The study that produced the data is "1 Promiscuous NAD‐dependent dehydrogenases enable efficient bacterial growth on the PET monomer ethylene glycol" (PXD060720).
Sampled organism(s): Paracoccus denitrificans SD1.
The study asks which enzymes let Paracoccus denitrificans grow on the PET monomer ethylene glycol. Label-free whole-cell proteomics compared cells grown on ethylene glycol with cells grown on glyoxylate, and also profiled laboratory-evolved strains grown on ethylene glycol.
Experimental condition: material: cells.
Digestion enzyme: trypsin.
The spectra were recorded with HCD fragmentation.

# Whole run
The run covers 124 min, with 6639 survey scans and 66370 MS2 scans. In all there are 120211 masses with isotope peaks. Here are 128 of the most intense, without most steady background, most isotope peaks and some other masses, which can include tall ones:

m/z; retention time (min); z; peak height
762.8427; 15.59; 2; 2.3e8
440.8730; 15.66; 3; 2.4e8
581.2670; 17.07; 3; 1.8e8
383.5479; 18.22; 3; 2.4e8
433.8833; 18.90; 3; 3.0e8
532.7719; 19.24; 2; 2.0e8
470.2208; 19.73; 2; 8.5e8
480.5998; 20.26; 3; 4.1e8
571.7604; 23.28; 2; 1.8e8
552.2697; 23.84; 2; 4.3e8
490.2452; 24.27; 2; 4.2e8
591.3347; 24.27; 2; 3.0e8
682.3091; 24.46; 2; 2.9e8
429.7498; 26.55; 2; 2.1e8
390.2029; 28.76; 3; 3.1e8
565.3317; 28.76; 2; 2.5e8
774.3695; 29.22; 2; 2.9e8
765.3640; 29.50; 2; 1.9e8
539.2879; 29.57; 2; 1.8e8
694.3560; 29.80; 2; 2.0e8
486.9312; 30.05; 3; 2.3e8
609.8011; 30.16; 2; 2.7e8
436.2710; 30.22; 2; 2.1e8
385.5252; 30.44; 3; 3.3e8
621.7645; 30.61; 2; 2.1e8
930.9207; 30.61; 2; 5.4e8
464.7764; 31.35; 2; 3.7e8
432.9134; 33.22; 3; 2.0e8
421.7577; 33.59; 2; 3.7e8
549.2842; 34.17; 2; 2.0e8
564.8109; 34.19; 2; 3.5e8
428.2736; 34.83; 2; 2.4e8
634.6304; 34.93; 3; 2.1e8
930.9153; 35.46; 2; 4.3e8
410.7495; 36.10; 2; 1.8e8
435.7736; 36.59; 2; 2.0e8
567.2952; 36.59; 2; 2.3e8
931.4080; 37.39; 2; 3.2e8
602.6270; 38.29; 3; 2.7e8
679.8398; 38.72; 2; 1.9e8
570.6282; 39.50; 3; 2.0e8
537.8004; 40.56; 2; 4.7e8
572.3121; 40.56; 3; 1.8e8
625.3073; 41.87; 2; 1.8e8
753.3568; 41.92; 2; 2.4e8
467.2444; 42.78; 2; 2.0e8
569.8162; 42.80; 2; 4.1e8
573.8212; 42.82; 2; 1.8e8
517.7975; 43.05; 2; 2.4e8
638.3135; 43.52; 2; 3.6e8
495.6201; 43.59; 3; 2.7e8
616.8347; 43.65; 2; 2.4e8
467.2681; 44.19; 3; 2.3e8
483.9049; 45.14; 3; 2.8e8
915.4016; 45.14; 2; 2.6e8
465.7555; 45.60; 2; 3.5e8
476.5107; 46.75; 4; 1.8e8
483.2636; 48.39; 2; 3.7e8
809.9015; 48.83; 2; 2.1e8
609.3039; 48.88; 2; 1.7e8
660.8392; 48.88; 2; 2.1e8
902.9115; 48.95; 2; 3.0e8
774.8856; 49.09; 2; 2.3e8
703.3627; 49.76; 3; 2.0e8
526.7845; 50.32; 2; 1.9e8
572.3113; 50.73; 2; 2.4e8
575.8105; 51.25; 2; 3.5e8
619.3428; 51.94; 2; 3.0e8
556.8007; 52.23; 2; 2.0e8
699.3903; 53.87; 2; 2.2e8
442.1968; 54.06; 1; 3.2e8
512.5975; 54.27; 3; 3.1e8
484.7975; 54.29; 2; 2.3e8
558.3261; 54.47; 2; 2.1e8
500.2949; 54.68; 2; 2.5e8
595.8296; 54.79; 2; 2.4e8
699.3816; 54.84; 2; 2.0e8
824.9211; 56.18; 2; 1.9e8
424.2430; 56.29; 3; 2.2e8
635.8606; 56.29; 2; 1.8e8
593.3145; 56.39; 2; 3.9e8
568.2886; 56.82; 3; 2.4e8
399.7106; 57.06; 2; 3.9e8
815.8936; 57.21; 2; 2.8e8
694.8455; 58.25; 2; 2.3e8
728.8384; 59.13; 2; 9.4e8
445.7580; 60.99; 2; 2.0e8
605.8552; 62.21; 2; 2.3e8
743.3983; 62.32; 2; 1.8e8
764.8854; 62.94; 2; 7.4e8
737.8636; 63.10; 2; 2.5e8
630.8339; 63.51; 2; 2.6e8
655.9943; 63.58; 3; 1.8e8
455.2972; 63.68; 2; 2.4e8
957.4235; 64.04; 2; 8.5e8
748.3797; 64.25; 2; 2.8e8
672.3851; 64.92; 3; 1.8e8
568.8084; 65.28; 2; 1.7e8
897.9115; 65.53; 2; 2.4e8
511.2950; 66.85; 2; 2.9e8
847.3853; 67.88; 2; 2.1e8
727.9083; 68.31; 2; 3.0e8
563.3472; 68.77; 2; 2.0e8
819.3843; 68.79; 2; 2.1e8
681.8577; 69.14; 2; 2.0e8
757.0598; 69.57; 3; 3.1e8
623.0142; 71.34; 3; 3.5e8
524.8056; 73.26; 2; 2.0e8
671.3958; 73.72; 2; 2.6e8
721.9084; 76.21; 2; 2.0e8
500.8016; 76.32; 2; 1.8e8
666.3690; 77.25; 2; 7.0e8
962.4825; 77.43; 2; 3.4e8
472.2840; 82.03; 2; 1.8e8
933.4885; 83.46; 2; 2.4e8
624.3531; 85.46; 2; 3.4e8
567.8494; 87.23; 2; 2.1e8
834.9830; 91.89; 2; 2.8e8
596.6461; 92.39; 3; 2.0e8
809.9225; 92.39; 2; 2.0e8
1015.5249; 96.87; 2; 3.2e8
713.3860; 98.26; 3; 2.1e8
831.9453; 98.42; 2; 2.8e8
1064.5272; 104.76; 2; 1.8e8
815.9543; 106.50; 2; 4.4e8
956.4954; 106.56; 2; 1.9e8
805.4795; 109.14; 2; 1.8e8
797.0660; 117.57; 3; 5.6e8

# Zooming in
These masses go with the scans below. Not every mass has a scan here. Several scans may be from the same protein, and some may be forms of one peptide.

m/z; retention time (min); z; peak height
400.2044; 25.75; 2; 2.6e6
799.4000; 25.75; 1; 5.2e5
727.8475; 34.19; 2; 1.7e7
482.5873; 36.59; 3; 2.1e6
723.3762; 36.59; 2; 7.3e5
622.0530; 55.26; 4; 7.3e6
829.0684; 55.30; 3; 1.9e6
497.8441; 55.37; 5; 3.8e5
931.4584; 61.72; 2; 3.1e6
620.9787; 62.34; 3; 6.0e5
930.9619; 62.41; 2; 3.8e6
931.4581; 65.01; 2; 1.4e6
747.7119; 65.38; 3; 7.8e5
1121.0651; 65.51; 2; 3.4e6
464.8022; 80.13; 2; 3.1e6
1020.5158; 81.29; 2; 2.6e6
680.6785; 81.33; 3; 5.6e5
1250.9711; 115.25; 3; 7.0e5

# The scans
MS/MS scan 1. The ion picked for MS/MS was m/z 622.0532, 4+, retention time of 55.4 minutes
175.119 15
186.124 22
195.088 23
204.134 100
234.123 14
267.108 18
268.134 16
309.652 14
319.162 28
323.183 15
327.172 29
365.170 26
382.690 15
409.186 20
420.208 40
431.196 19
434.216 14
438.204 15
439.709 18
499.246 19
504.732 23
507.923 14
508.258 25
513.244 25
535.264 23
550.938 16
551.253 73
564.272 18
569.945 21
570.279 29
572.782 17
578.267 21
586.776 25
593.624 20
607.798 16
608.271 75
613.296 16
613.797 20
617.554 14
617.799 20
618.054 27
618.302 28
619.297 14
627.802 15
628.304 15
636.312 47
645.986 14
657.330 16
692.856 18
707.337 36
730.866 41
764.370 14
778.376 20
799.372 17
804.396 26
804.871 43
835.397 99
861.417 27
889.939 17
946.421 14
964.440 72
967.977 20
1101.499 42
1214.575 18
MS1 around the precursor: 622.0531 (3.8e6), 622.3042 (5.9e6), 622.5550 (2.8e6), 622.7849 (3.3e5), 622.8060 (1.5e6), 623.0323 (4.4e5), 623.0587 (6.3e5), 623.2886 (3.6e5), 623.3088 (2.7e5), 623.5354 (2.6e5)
Peaks accounted for: y2 at 204.134 | y3 at 319.162 | y4 at 420.208 | y5 at 551.253 | y6 at 608.271 | y7 at 707.337 | y8 at 778.376 | y9 at 835.397 | y10 at 964.440 | y11 at 1101.499 | y12 at 1214.575 | y12 2+ at 607.798 | y13 2+ at 657.330 | y14 2+ at 730.866 | y15 2+ at 804.396 | y16 2+ at 861.417 | b2 at 195.088 | b3 at 323.183 | b5 at 535.264 | b5 2+ at 268.134 | b6 at 636.312 | b7 at 764.370 | b7 2+ at 382.690 | b8 2+ at 439.709 | b9 2+ at 513.244 | b10 2+ at 586.776 | b12 2+ at 692.856 | b13 3+ at 507.923 | b14 3+ at 550.938 | b15 3+ at 569.945 | b16 2+ at 889.939 | b16 3+ at 593.624 | b18 2+ at 967.977 | y2-H2O at 186.124 | y10-H2O at 946.421 | b6-H2O at 618.302 | b6-H2O 2+ at 309.652 | b8-NH3 2+ at 431.196 | b9-NH3 2+ at 504.732 | b10-NH3 2+ at 578.267 | b11-NH3 2+ at 627.802 | prec-H2O 4+ at 617.554 | prec-NH3 4+ at 617.799 | internal HE at 267.108 | internal NFF at 409.186 | internal NFFV at 508.258 | b15 3+ M+1 at 570.279 | prec-NH3 4+ M+1 at 618.054 | b11-NH3 2+ M+1 at 628.304
Proposed peptides: {"HGKPDTQNFFVLHEGAVGMTDGK": 0.99}

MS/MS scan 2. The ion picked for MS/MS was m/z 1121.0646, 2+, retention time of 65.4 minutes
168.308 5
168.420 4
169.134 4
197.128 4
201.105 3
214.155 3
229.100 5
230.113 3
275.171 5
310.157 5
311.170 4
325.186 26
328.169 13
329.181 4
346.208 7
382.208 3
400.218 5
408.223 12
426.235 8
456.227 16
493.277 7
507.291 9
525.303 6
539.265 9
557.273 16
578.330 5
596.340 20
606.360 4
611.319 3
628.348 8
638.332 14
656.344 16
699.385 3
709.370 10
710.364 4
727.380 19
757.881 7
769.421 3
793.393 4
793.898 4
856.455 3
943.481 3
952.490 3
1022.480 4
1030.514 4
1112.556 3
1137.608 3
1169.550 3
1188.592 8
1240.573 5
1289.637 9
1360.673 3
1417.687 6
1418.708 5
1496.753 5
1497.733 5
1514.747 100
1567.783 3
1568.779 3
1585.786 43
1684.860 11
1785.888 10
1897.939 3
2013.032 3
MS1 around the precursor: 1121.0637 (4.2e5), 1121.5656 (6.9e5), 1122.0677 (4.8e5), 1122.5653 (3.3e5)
Peaks accounted for: y3 at 275.171 | y4 at 346.208 | y5 at 493.277 | y6 at 606.360 | y7 at 769.421 | y8 at 856.455 | y9 at 943.481 | y10 at 1030.514 | y12 at 1188.592 | y13 at 1289.637 | y14 at 1360.673 | y15 at 1417.687 | y16 at 1514.747 | y16 2+ at 757.881 | y17 at 1585.786 | y17 2+ at 793.393 | y18 at 1684.860 | y19 at 1785.888 | y21 at 2013.032 | b2 at 229.100 | b3 at 328.169 | b4 at 456.227 | b5 at 557.273 | b6 at 656.344 | b7 at 727.380 | b10 at 952.490 | y4-NH3 at 329.181 | y16-NH3 at 1497.733 | y17-H2O at 1567.783 | b3-H2O at 310.157 | b5-H2O at 539.265 | b6-H2O at 638.332 | b7-H2O at 709.370 | a2 at 201.105 | a6 at 628.348 | a7 at 699.385 | prec-NH3 2+ at 1112.556 | internal PV-CO at 169.134 | internal PV at 197.128 | internal QT at 230.113 | internal PVQ at 325.186 | internal QTVA at 400.218 | internal PVQT at 426.235 | internal PVQTV at 525.303 | internal PVQTVA at 596.340 | y17 2+ M+1 at 793.898 | y17-H2O M+1 at 1568.779
Proposed peptides: {"MPVQTVAPGATGTSSSYLFAGAK": 0.99}

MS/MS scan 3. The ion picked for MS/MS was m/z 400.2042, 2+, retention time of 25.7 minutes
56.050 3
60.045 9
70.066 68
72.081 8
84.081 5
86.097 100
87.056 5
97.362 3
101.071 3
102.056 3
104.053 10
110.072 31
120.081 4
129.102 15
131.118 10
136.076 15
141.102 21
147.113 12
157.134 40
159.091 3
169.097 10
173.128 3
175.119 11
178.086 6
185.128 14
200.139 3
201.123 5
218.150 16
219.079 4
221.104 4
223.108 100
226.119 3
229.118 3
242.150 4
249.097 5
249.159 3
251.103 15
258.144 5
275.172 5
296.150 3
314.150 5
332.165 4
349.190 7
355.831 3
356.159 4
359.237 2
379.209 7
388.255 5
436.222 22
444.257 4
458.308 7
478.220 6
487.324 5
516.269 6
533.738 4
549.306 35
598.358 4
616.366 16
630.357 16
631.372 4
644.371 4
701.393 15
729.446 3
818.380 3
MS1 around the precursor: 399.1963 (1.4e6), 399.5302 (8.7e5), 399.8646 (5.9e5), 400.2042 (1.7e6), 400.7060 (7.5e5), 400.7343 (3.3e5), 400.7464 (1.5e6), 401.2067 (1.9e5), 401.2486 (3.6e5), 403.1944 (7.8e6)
Peaks accounted for: y1 at 147.113 | y2 at 218.150 | y3 at 349.190 | y4 at 436.222 | y5 at 549.306 | b2 at 251.103 | y1-H2O at 129.102 | y2-H2O at 200.139 | y2-NH3 at 201.123 | y3-NH3 at 332.165 | a1 at 60.045 | a2 at 223.108 | internal SM at 219.079 | imm K-NH3 at 84.081 | imm L/I at 86.097 | imm M at 104.053 | imm Y at 136.076
Proposed peptides: {"SYISMAK": 0.99}

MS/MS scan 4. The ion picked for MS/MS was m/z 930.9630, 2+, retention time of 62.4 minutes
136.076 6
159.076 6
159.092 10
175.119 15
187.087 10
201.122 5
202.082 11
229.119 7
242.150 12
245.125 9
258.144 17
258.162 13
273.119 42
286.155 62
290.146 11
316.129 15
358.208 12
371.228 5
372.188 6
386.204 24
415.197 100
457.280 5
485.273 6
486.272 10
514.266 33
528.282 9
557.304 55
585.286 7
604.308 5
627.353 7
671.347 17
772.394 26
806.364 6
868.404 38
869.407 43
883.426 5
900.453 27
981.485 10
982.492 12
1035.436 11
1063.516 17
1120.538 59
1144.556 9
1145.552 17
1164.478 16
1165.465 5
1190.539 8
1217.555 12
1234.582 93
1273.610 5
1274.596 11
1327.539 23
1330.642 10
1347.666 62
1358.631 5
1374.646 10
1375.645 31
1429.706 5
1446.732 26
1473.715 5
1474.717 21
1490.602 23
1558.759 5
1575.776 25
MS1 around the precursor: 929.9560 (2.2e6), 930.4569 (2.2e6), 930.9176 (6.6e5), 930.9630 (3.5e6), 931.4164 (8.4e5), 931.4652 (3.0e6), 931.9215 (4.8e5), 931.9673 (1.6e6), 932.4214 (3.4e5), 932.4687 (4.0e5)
Peaks accounted for: y1 at 175.119 | y2 at 290.146 | y5 at 557.304 | y6 at 671.347 | y7 at 772.394 | y8 at 900.453 | y9 at 1063.516 | y10 at 1120.538 | y11 at 1234.582 | y12 at 1347.666 | y13 at 1446.732 | y14 at 1575.776 | b2 at 286.155 | b3 at 415.197 | b4 at 514.266 | b5 at 627.353 | y2-NH3 at 273.119 | y3-NH3 at 386.204 | y8-NH3 at 883.426 | y11-NH3 at 1217.555 | y12-NH3 at 1330.642 | y13-NH3 at 1429.706 | y14-NH3 at 1558.759 | a2 at 258.162 | a4 at 486.272 | internal EV-CO at 201.122 | internal EV at 229.119 | internal WE at 316.129 | internal WEVI at 528.282 | imm Y at 136.076 | imm W at 159.092
Proposed peptides: {"VWEVINGYQTNPGIDR": 0.99}
Probable second peptide in the scan: TGVIYYENDSDVNESR (2+, m/z 930.91): b2 at 159.076 | b3 at 258.144 | b4 at 371.228 | y5 at 604.308 | y7 at 806.364 | y9 at 1035.436 | y10 at 1164.478 | y11 at 1327.539 | y12 at 1490.602

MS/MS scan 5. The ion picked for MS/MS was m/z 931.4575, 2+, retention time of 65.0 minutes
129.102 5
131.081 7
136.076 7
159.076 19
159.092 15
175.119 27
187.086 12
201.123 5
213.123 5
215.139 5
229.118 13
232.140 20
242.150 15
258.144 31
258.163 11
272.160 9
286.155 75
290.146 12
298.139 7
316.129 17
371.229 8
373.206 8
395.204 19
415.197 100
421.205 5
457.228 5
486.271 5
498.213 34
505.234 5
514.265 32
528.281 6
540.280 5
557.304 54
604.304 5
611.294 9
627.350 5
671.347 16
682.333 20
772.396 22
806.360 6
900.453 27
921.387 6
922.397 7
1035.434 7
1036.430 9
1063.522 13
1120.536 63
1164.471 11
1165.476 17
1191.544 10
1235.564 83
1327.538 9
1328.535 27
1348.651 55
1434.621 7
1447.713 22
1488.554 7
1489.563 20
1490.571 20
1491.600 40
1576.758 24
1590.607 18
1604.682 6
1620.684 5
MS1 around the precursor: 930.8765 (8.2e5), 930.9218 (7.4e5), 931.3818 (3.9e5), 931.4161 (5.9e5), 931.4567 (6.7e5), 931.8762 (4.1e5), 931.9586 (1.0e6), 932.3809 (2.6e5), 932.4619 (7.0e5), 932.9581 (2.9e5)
Relative to scan 4, this peptide measures about 0.99 Da heavier. Recurring here: scan 4's y1, y2, y5, y6, y7, y8, y9 and y10. Shifted by that mass: scan 4's y11 to 1235.564, y12 to 1348.651, y13 to 1447.713, y14 to 1576.758.
Peaks accounted for: y1 at 175.119 | y2 at 290.146 | y5 at 557.304 | y6 at 671.347 | y7 at 772.396 | y8 at 900.453 | y9 at 1063.522 | y10 at 1120.536 | y11 at 1235.564 | y12 at 1348.651 | y13 at 1447.713 | y14 at 1576.758 | b2 at 286.155 | b3 at 415.197 | b4 at 514.265 | b5 at 627.350 | y5-NH3 at 540.280 | a2 at 258.163 | a4 at 486.271 | internal EV-CO at 201.123 | internal EV at 229.118 | internal WE at 316.129 | internal EVIN[Deamidated] at 457.228 | internal WEVI at 528.281 | imm Y at 136.076 | imm W at 159.092
Proposed peptides: {"VWEVIN[Deamidated]GYQTNPGIDR": 0.99}

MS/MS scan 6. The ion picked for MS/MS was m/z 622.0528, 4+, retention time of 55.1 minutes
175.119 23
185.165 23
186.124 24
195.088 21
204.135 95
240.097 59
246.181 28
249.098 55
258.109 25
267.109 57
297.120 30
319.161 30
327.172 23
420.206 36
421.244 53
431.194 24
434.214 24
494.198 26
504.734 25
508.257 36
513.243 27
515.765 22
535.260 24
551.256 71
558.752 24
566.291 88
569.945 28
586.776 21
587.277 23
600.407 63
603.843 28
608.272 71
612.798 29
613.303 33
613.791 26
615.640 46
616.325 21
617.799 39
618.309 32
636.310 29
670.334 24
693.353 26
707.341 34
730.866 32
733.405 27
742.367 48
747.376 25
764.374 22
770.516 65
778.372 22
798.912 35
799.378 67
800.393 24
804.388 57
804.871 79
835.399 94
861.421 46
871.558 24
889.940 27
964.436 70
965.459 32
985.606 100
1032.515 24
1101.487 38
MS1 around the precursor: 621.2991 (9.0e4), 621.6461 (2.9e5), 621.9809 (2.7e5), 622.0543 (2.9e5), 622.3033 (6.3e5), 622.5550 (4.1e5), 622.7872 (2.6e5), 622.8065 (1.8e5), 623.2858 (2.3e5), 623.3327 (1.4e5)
The same precursor as scan 1 and at about the same time. Recurring here: scan 1's y7, y8, y9, y10, y11, y14 2+, y15 2+ and y16 2+.
Peaks accounted for: y2 at 204.135 | y3 at 319.161 | y4 at 420.206 | y5 at 551.256 | y6 at 608.272 | y7 at 707.341 | y8 at 778.372 | y9 at 835.399 | y10 at 964.436 | y11 at 1101.487 | y14 2+ at 730.866 | y15 2+ at 804.388 | y16 2+ at 861.421 | b2 at 195.088 | b5 at 535.260 | b6 at 636.310 | b7 at 764.374 | b9 2+ at 513.243 | b10 2+ at 586.776 | b15 3+ at 569.945 | b16 2+ at 889.940 | y2-H2O at 186.124 | b6-H2O at 618.309 | b8-NH3 2+ at 431.194 | b9-NH3 2+ at 504.734 | prec-NH3 4+ at 617.799 | internal EGA-H2O at 240.097 | internal HE-H2O at 249.098 | internal EGA at 258.109 | internal HE at 267.109 | internal NFFV at 508.257 | b10 2+ M+1 at 587.277
Proposed peptides: {"HGKPDTQNFFVLHEGAVGMTDGK": 0.99}

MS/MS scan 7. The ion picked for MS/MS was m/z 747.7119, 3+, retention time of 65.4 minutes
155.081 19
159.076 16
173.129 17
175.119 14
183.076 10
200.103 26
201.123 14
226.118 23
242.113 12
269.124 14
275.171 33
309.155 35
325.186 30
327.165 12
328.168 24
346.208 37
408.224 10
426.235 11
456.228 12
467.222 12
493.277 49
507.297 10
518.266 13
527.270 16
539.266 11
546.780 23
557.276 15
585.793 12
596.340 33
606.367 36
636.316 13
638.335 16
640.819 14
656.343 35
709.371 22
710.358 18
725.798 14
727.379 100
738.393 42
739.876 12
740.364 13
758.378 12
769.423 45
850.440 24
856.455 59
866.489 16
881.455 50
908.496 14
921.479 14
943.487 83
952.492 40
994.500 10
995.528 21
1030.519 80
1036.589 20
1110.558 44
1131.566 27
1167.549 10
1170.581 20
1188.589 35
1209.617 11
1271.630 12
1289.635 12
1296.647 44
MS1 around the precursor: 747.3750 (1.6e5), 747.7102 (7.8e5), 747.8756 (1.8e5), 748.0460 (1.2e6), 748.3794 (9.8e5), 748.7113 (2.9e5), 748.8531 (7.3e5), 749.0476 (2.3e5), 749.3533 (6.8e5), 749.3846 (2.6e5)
The same neutral mass as scan 2, at another charge and at about the same time. Shared peaks include scan 2's y4, y5, y7, y8, y9, y10, y12 and y13.
Peaks accounted for: y3 at 275.171 | y4 at 346.208 | y5 at 493.277 | y7 at 769.423 | y8 at 856.455 | y9 at 943.487 | y10 at 1030.519 | y11 at 1131.566 | y12 at 1188.589 | y13 at 1289.635 | b3 at 328.168 | b4 at 456.228 | b5 at 557.276 | b6 at 656.343 | b7 at 727.379 | b9 at 881.455 | b10 at 952.492 | b12 at 1110.558 | y2-NH3 at 201.123 | y12-H2O at 1170.581 | y12-H2O 2+ at 585.793 | y13-H2O at 1271.630 | y13-H2O 2+ at 636.316 | b5-H2O at 539.266 | b6-H2O at 638.335 | b7-H2O at 709.371 | b7-NH3 at 710.358 | internal PG at 155.081 | internal TG at 159.076 | internal AGA at 200.103 | internal APG at 226.118 | internal PVQ at 325.186 | internal PGAT at 327.165 | internal PVQT at 426.235 | internal PVQTVA at 596.340
Proposed peptides: {"MPVQTVAPGATGTSSSYLFAGAK": 0.98}

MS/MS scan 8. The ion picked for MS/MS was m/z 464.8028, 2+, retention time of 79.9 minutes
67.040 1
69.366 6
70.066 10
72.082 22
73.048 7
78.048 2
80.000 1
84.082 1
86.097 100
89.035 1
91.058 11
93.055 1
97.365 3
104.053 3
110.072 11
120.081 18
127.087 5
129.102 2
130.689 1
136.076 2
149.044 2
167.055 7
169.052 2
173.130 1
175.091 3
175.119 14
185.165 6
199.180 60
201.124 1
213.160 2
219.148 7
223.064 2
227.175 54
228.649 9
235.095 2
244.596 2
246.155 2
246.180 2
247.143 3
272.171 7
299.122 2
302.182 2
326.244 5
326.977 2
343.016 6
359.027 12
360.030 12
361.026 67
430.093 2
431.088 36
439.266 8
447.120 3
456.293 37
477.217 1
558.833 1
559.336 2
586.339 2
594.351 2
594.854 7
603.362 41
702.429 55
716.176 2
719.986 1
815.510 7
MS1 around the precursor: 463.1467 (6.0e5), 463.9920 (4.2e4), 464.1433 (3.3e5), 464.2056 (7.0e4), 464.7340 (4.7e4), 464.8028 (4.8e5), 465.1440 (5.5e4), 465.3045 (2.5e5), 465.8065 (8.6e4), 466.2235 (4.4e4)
Peaks accounted for: y1 at 175.119 | y2 at 246.155 | y4 at 456.293 | y4 2+ at 228.649 | y5 at 603.362 | y5 2+ at 302.182 | y6 at 702.429 | y7 at 815.510 | b2 at 227.175 | b3 at 326.244 | y4-NH3 at 439.266 | y5-NH3 at 586.339 | a2 at 199.180 | internal LV-CO at 185.165 | internal LV at 213.160 | internal VF-CO at 219.148 | internal VF at 247.143 | imm P at 70.066 | imm V at 72.082 | imm L/I at 86.097 | imm F at 120.081
Proposed peptides: {"LLVFPLAR": 0.99}

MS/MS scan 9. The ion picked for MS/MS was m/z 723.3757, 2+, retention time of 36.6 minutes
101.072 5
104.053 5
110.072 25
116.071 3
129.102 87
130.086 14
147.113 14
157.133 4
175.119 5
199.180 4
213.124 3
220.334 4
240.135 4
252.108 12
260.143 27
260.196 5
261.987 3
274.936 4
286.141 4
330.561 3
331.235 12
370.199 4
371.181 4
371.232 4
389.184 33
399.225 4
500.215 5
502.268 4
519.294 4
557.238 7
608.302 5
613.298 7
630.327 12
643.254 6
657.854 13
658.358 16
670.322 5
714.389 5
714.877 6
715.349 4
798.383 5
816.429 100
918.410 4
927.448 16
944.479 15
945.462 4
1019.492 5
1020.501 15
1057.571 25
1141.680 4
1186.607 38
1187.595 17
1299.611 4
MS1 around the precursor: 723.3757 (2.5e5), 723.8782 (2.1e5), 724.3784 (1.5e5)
Peaks accounted for: y1 at 147.113 | y2 at 260.196 | y3 at 331.235 | y7 at 816.429 | y8 at 944.479 | y9 at 1057.571 | y10 at 1186.607 | y11 2+ at 657.854 | b2 at 260.143 | b3 at 389.184 | b4 at 502.268 | b5 at 630.327 | y1-H2O at 129.102 | y1-NH3 at 130.086 | y8-NH3 at 927.448 | b5-NH3 at 613.298 | internal PQMEA at 557.238 | internal PQMEAI at 670.322 | imm Q at 101.072 | imm M at 104.053 | y11 2+ M+1 at 658.358
Proposed peptides: {"MKELQPQMEAIK": 0.99}

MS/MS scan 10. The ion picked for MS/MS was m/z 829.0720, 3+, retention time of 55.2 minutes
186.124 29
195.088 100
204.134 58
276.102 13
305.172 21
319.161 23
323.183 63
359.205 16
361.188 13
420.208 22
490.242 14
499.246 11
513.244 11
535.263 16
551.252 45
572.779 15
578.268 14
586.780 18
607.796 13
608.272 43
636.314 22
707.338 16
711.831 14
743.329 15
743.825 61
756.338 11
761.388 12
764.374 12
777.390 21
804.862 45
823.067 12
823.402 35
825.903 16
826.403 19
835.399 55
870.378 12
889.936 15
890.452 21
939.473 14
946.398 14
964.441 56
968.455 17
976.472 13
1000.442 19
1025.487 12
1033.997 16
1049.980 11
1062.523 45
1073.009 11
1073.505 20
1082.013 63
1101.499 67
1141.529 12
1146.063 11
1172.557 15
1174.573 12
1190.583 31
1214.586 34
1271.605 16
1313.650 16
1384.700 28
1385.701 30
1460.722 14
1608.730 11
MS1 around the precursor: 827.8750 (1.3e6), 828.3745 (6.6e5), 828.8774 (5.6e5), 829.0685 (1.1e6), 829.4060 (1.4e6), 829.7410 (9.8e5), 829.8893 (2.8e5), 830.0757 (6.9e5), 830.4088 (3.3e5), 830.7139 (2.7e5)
The same neutral mass as scan 1, in a different charge state and at about the same time. Shared peaks include that scan's y5, y6, y7, y9, y10, y11, y12 and y12 2+.
Peaks accounted for: y2 at 204.134 | y3 at 319.161 | y4 at 420.208 | y5 at 551.252 | y6 at 608.272 | y7 at 707.338 | y9 at 835.399 | y10 at 964.441 | y11 at 1101.499 | y12 at 1214.586 | y12 2+ at 607.796 | y13 at 1313.650 | y14 at 1460.722 | y20 2+ at 1082.013 | y21 2+ at 1146.063 | y22 2+ at 1174.573 | b2 at 195.088 | b3 at 323.183 | b5 at 535.263 | b6 at 636.314 | b7 at 764.374 | b9 at 1025.487 | b9 2+ at 513.244 | b10 at 1172.557 | b10 2+ at 586.780 | b11 at 1271.605 | b12 at 1384.700 | b13 2+ at 761.388 | b14 2+ at 825.903 | b16 2+ at 889.936 | b17 2+ at 939.473 | b21 2+ at 1141.529 | y2-H2O at 186.124 | y20-H2O 2+ at 1073.009 | y20-NH3 2+ at 1073.505 | b3-H2O at 305.172 | b10-NH3 2+ at 578.268 | prec-H2O 3+ at 823.067 | prec-NH3 3+ at 823.402 | b14 2+ M+1 at 826.403 | b12 M+1 at 1385.701
Proposed peptides: {"HGKPDTQNFFVLHEGAVGMTDGK": 0.99}

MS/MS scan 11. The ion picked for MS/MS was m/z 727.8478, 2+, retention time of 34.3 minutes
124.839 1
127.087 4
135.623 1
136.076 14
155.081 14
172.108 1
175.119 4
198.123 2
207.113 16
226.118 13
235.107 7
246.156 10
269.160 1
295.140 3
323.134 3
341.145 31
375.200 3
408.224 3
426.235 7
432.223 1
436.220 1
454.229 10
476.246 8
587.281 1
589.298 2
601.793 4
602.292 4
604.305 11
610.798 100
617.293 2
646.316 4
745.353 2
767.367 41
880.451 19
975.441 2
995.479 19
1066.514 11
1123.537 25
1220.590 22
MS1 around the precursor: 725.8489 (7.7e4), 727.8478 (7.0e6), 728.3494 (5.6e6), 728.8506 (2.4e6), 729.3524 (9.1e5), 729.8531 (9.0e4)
Peaks accounted for: y1 at 175.119 | y2 at 246.156 | y3 at 375.200 | y4 at 476.246 | y5 at 604.305 | y6 at 767.367 | y7 at 880.451 | y8 at 995.479 | y9 at 1066.514 | y10 at 1123.537 | y11 at 1220.590 | y11 2+ at 610.798 | y12 2+ at 646.316 | b2 at 235.107 | y5-NH3 at 587.281 | y11-H2O 2+ at 601.793 | a2 at 207.113 | internal PG-CO at 127.087 | internal PG at 155.081 | internal APG at 226.118 | internal PGAD at 341.145 | internal PGADI at 454.229 | internal PGADIY at 617.293 | imm Y at 136.076 | y11-H2O 2+ M+1 at 602.292
Proposed peptides: {"YAPGADIYQTEAR": 0.99}

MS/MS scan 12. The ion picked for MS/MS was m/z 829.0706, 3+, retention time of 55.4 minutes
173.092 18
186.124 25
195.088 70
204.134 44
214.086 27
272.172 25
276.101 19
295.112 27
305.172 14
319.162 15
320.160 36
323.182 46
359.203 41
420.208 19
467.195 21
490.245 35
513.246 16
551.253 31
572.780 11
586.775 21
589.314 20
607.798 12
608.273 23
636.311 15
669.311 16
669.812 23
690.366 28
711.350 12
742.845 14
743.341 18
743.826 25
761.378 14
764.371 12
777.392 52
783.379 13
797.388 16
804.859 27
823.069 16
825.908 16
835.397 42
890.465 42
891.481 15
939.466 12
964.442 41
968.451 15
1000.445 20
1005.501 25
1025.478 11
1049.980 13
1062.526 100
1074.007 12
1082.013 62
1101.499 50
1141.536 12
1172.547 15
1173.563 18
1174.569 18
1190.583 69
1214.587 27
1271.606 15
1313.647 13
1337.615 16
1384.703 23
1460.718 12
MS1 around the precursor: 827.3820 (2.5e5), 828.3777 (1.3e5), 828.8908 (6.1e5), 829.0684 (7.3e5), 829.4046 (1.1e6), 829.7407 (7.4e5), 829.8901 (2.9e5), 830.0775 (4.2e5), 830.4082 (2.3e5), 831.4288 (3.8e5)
Same precursor as scan 10 and at about the same time. The peaks in common include scan 10's y10, y11, y12, y12 2+, y13, y14, y20 2+ and y22 2+.
Peaks accounted for: y2 at 204.134 | y3 at 319.162 | y4 at 420.208 | y5 at 551.253 | y6 at 608.273 | y9 at 835.397 | y10 at 964.442 | y11 at 1101.499 | y12 at 1214.587 | y12 2+ at 607.798 | y13 at 1313.647 | y14 at 1460.718 | y20 2+ at 1082.013 | y22 2+ at 1174.569 | y22 3+ at 783.379 | b2 at 195.088 | b3 at 323.182 | b6 at 636.311 | b7 at 764.371 | b9 at 1025.478 | b9 2+ at 513.246 | b10 at 1172.547 | b10 2+ at 586.775 | b11 at 1271.606 | b12 at 1384.703 | b13 2+ at 761.378 | b14 2+ at 825.908 | b17 2+ at 939.466 | b21 2+ at 1141.536 | y2-H2O at 186.124 | b3-H2O at 305.172 | prec-H2O 3+ at 823.069
Proposed peptides: {"HGKPDTQNFFVLHEGAVGMTDGK": 0.99}

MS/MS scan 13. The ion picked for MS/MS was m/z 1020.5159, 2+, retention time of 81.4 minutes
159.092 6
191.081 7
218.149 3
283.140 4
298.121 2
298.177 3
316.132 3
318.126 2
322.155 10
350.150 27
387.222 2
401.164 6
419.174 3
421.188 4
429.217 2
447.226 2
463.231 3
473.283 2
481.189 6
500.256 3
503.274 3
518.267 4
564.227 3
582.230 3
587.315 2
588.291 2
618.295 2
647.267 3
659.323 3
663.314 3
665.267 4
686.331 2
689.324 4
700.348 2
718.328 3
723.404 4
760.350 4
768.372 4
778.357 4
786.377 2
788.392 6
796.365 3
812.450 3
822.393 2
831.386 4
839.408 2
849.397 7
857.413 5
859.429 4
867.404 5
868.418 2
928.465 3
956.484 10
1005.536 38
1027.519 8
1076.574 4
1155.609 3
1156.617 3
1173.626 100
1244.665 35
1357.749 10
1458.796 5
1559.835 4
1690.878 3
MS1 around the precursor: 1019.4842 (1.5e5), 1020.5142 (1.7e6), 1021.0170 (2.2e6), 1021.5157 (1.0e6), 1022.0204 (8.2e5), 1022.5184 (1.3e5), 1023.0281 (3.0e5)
Peaks accounted for: y2 at 218.149 | y7 at 723.404 | y10 at 1005.536 | y10 2+ at 503.274 | y11 at 1076.574 | y12 at 1173.626 | y12 2+ at 587.315 | y13 at 1244.665 | y14 at 1357.749 | y15 at 1458.796 | y16 at 1559.835 | y17 at 1690.878 | b2 at 350.150 | b3 at 481.189 | b4 at 582.230 | b6 at 796.365 | b7 at 867.404 | y12-H2O at 1155.609 | b4-H2O at 564.227 | b5-H2O at 665.267 | b6-H2O at 778.357 | b7-H2O at 849.397 | a2 at 322.155 | a6 at 768.372 | a7 at 839.408 | internal PGQ at 283.140 | internal WM at 318.126 | internal TTLA at 387.222 | internal WMT-H2O at 401.164 | internal WMT at 419.174 | internal MTTL at 447.226 | imm W at 159.092 | y12-H2O M+1 at 1156.617
Proposed peptides: {"YWMTTLAPAPGQSFTAVAK": 0.99}

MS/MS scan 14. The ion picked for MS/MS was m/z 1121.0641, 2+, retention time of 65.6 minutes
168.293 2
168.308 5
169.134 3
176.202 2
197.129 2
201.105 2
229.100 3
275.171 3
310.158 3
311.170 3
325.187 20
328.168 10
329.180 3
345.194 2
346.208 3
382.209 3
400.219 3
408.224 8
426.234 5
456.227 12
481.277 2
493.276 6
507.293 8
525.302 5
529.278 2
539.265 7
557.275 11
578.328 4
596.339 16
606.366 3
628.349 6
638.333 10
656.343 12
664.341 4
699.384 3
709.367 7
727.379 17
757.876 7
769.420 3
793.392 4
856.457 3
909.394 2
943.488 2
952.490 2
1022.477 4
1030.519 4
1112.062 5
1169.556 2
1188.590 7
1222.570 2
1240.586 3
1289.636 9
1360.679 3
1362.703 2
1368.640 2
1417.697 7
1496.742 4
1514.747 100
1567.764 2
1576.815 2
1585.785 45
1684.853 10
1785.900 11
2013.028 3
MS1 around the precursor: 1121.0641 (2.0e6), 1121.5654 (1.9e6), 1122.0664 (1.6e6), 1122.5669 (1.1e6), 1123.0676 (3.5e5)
Same neutral mass as scan 7, in a different charge state and at about the same time. Recurring here: that scan's y4, y5, y7, y8, y9, y10, y12 and y13.
Peaks accounted for: y3 at 275.171 | y4 at 346.208 | y5 at 493.276 | y6 at 606.366 | y7 at 769.420 | y8 at 856.457 | y9 at 943.488 | y10 at 1030.519 | y12 at 1188.590 | y13 at 1289.636 | y14 at 1360.679 | y15 at 1417.697 | y16 at 1514.747 | y16 2+ at 757.876 | y17 at 1585.785 | y17 2+ at 793.392 | y18 at 1684.853 | y19 at 1785.900 | y21 at 2013.028 | b2 at 229.100 | b3 at 328.168 | b4 at 456.227 | b5 at 557.275 | b6 at 656.343 | b7 at 727.379 | b10 at 952.490 | y4-NH3 at 329.180 | y16-H2O at 1496.742 | y17-H2O at 1567.764 | b3-H2O at 310.158 | b5-H2O at 539.265 | b6-H2O at 638.333 | b7-H2O at 709.367 | b15-NH3 at 1368.640 | a2 at 201.105 | a5 at 529.278 | a6 at 628.349 | a7 at 699.384 | prec-H2O 2+ at 1112.062 | internal PV-CO at 169.134 | internal PV at 197.129 | internal PVQ at 325.187 | internal QTVA at 400.219 | internal PVQT at 426.234 | internal PVQTV at 525.302 | internal PVQTVA at 596.339
Proposed peptides: {"MPVQTVAPGATGTSSSYLFAGAK": 0.99}

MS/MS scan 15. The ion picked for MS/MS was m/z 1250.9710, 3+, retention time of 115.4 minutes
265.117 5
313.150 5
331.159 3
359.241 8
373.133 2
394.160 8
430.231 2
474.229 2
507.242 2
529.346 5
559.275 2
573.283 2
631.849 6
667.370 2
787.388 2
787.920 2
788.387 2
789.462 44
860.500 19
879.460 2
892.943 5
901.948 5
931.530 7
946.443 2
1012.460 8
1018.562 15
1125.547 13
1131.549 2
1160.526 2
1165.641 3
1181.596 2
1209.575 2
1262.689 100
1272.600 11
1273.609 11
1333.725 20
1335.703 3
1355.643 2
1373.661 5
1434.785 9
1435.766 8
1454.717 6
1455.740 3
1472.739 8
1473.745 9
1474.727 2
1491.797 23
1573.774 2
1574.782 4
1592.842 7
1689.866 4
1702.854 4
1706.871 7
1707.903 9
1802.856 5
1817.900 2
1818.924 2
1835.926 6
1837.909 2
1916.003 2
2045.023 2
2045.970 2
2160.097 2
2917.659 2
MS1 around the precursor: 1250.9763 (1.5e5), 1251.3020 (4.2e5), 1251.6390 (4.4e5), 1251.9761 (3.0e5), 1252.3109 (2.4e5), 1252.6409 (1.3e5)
Peaks accounted for: y3 at 359.241 | y5 at 529.346 | y7 at 789.462 | y8 at 860.500 | y9 at 931.530 | y10 at 1018.562 | y11 at 1165.641 | y12 at 1262.689 | y12 2+ at 631.849 | y13 at 1333.725 | y13 2+ at 667.370 | y14 at 1434.785 | y15 at 1491.797 | y16 at 1592.842 | y17 at 1706.871 | y18 at 1835.926 | b2 at 265.117 | b3 at 394.160 | b4 at 507.242 | b8 at 1012.460 | b9 at 1125.547 | b10 at 1272.600 | b11 at 1373.661 | b12 at 1472.739 | b13 at 1573.774 | b13 2+ at 787.388 | b15 at 1802.856 | b15 2+ at 901.948 | b16 at 1916.003 | b17 at 2045.023 | b21 2+ at 1209.575 | y16-H2O 2+ at 787.920 | y17-NH3 at 1689.866 | y18-H2O at 1817.900 | y18-NH3 at 1818.924 | y21-H2O at 2160.097 | b11-H2O at 1355.643 | b12-H2O at 1454.717 | b15-H2O 2+ at 892.943 | internal TQT-H2O at 313.150 | internal TQT at 331.159 | internal TVTQ at 430.231 | b10 M+1 at 1273.609 | b12 M+1 at 1473.745
Proposed peptides: {"TYELDDKFLFTVTQTLENTGTAPFSAAPYGILAR": 0.99}

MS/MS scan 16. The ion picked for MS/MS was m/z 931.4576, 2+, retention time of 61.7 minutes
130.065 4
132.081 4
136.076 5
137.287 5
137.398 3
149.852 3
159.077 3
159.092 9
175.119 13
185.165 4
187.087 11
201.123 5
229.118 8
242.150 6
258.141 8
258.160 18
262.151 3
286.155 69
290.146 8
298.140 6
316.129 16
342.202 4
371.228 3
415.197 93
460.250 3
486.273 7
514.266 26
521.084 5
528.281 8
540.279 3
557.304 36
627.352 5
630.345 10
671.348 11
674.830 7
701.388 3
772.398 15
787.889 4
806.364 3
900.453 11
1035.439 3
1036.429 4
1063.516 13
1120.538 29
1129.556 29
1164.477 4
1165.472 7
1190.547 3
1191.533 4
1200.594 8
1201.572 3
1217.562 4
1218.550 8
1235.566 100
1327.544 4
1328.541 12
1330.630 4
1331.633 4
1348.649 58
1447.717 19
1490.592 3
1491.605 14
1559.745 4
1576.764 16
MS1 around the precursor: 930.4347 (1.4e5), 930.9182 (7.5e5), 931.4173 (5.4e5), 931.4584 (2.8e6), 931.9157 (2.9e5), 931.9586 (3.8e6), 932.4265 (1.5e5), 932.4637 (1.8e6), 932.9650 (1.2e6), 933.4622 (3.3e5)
Same precursor as scan 5, but 3 min earlier. Recurring here: scan 5's y7, y8, y9, y10, y11, y12, y13 and y14.
Peaks accounted for: y1 at 175.119 | y2 at 290.146 | y4 at 460.250 | y5 at 557.304 | y6 at 671.348 | y7 at 772.398 | y8 at 900.453 | y9 at 1063.516 | y10 at 1120.538 | y11 at 1235.566 | y12 at 1348.649 | y12 2+ at 674.830 | y13 at 1447.717 | y14 at 1576.764 | b2 at 286.155 | b3 at 415.197 | b4 at 514.266 | b5 at 627.352 | y5-NH3 at 540.279 | y11-H2O at 1217.562 | y11-NH3 at 1218.550 | y12-H2O at 1330.630 | y12-NH3 at 1331.633 | y14-NH3 at 1559.745 | a2 at 258.160 | a4 at 486.273 | internal EV-CO at 201.123 | internal EV at 229.118 | internal WE at 316.129 | internal EVI at 342.202 | internal WEVI at 528.281 | imm Y at 136.076 | imm W at 159.092
Proposed peptides: {"VWEVIN[Deamidated]GYQTNPGIDR": 0.99}

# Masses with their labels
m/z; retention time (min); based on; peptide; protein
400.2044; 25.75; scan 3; SYISMAK; yidC
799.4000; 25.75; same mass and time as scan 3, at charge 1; SYISMAK; yidC
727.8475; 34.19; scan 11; YAPGADIYQTEAR; yidC
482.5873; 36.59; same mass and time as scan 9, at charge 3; MKELQPQMEAIK; yidC
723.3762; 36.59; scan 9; MKELQPQMEAIK; yidC
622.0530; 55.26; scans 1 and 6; HGKPDTQNFFVLHEGAVGMTDGK; yidC
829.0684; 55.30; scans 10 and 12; HGKPDTQNFFVLHEGAVGMTDGK; yidC
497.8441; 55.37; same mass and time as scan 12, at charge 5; HGKPDTQNFFVLHEGAVGMTDGK; yidC
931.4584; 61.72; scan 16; VWEVIN[Deamidated]GYQTNPGIDR; yidC
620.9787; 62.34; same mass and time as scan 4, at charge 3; VWEVINGYQTNPGIDR; yidC
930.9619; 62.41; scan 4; VWEVINGYQTNPGIDR; yidC
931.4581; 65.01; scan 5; VWEVIN[Deamidated]GYQTNPGIDR; yidC
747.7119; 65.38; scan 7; MPVQTVAPGATGTSSSYLFAGAK; yidC
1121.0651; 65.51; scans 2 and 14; MPVQTVAPGATGTSSSYLFAGAK; yidC
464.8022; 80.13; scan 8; LLVFPLAR; yidC
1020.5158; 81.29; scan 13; YWMTTLAPAPGQSFTAVAK; yidC
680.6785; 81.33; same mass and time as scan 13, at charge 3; YWMTTLAPAPGQSFTAVAK; yidC
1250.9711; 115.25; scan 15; TYELDDKFLFTVTQTLENTGTAPFSAAPYGILAR; yidC

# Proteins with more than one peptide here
- Scans 1, 2, 3, 4, 5, 6, 7, 8, 9, 10, 11, 12, 13, 14, 15 and 16: 9 peptides of Membrane protein insertase YidC (yidC, A1B0E4). These scans cover residues 205-261, 299-369, 413-420 and 422-440 of its 635 residues.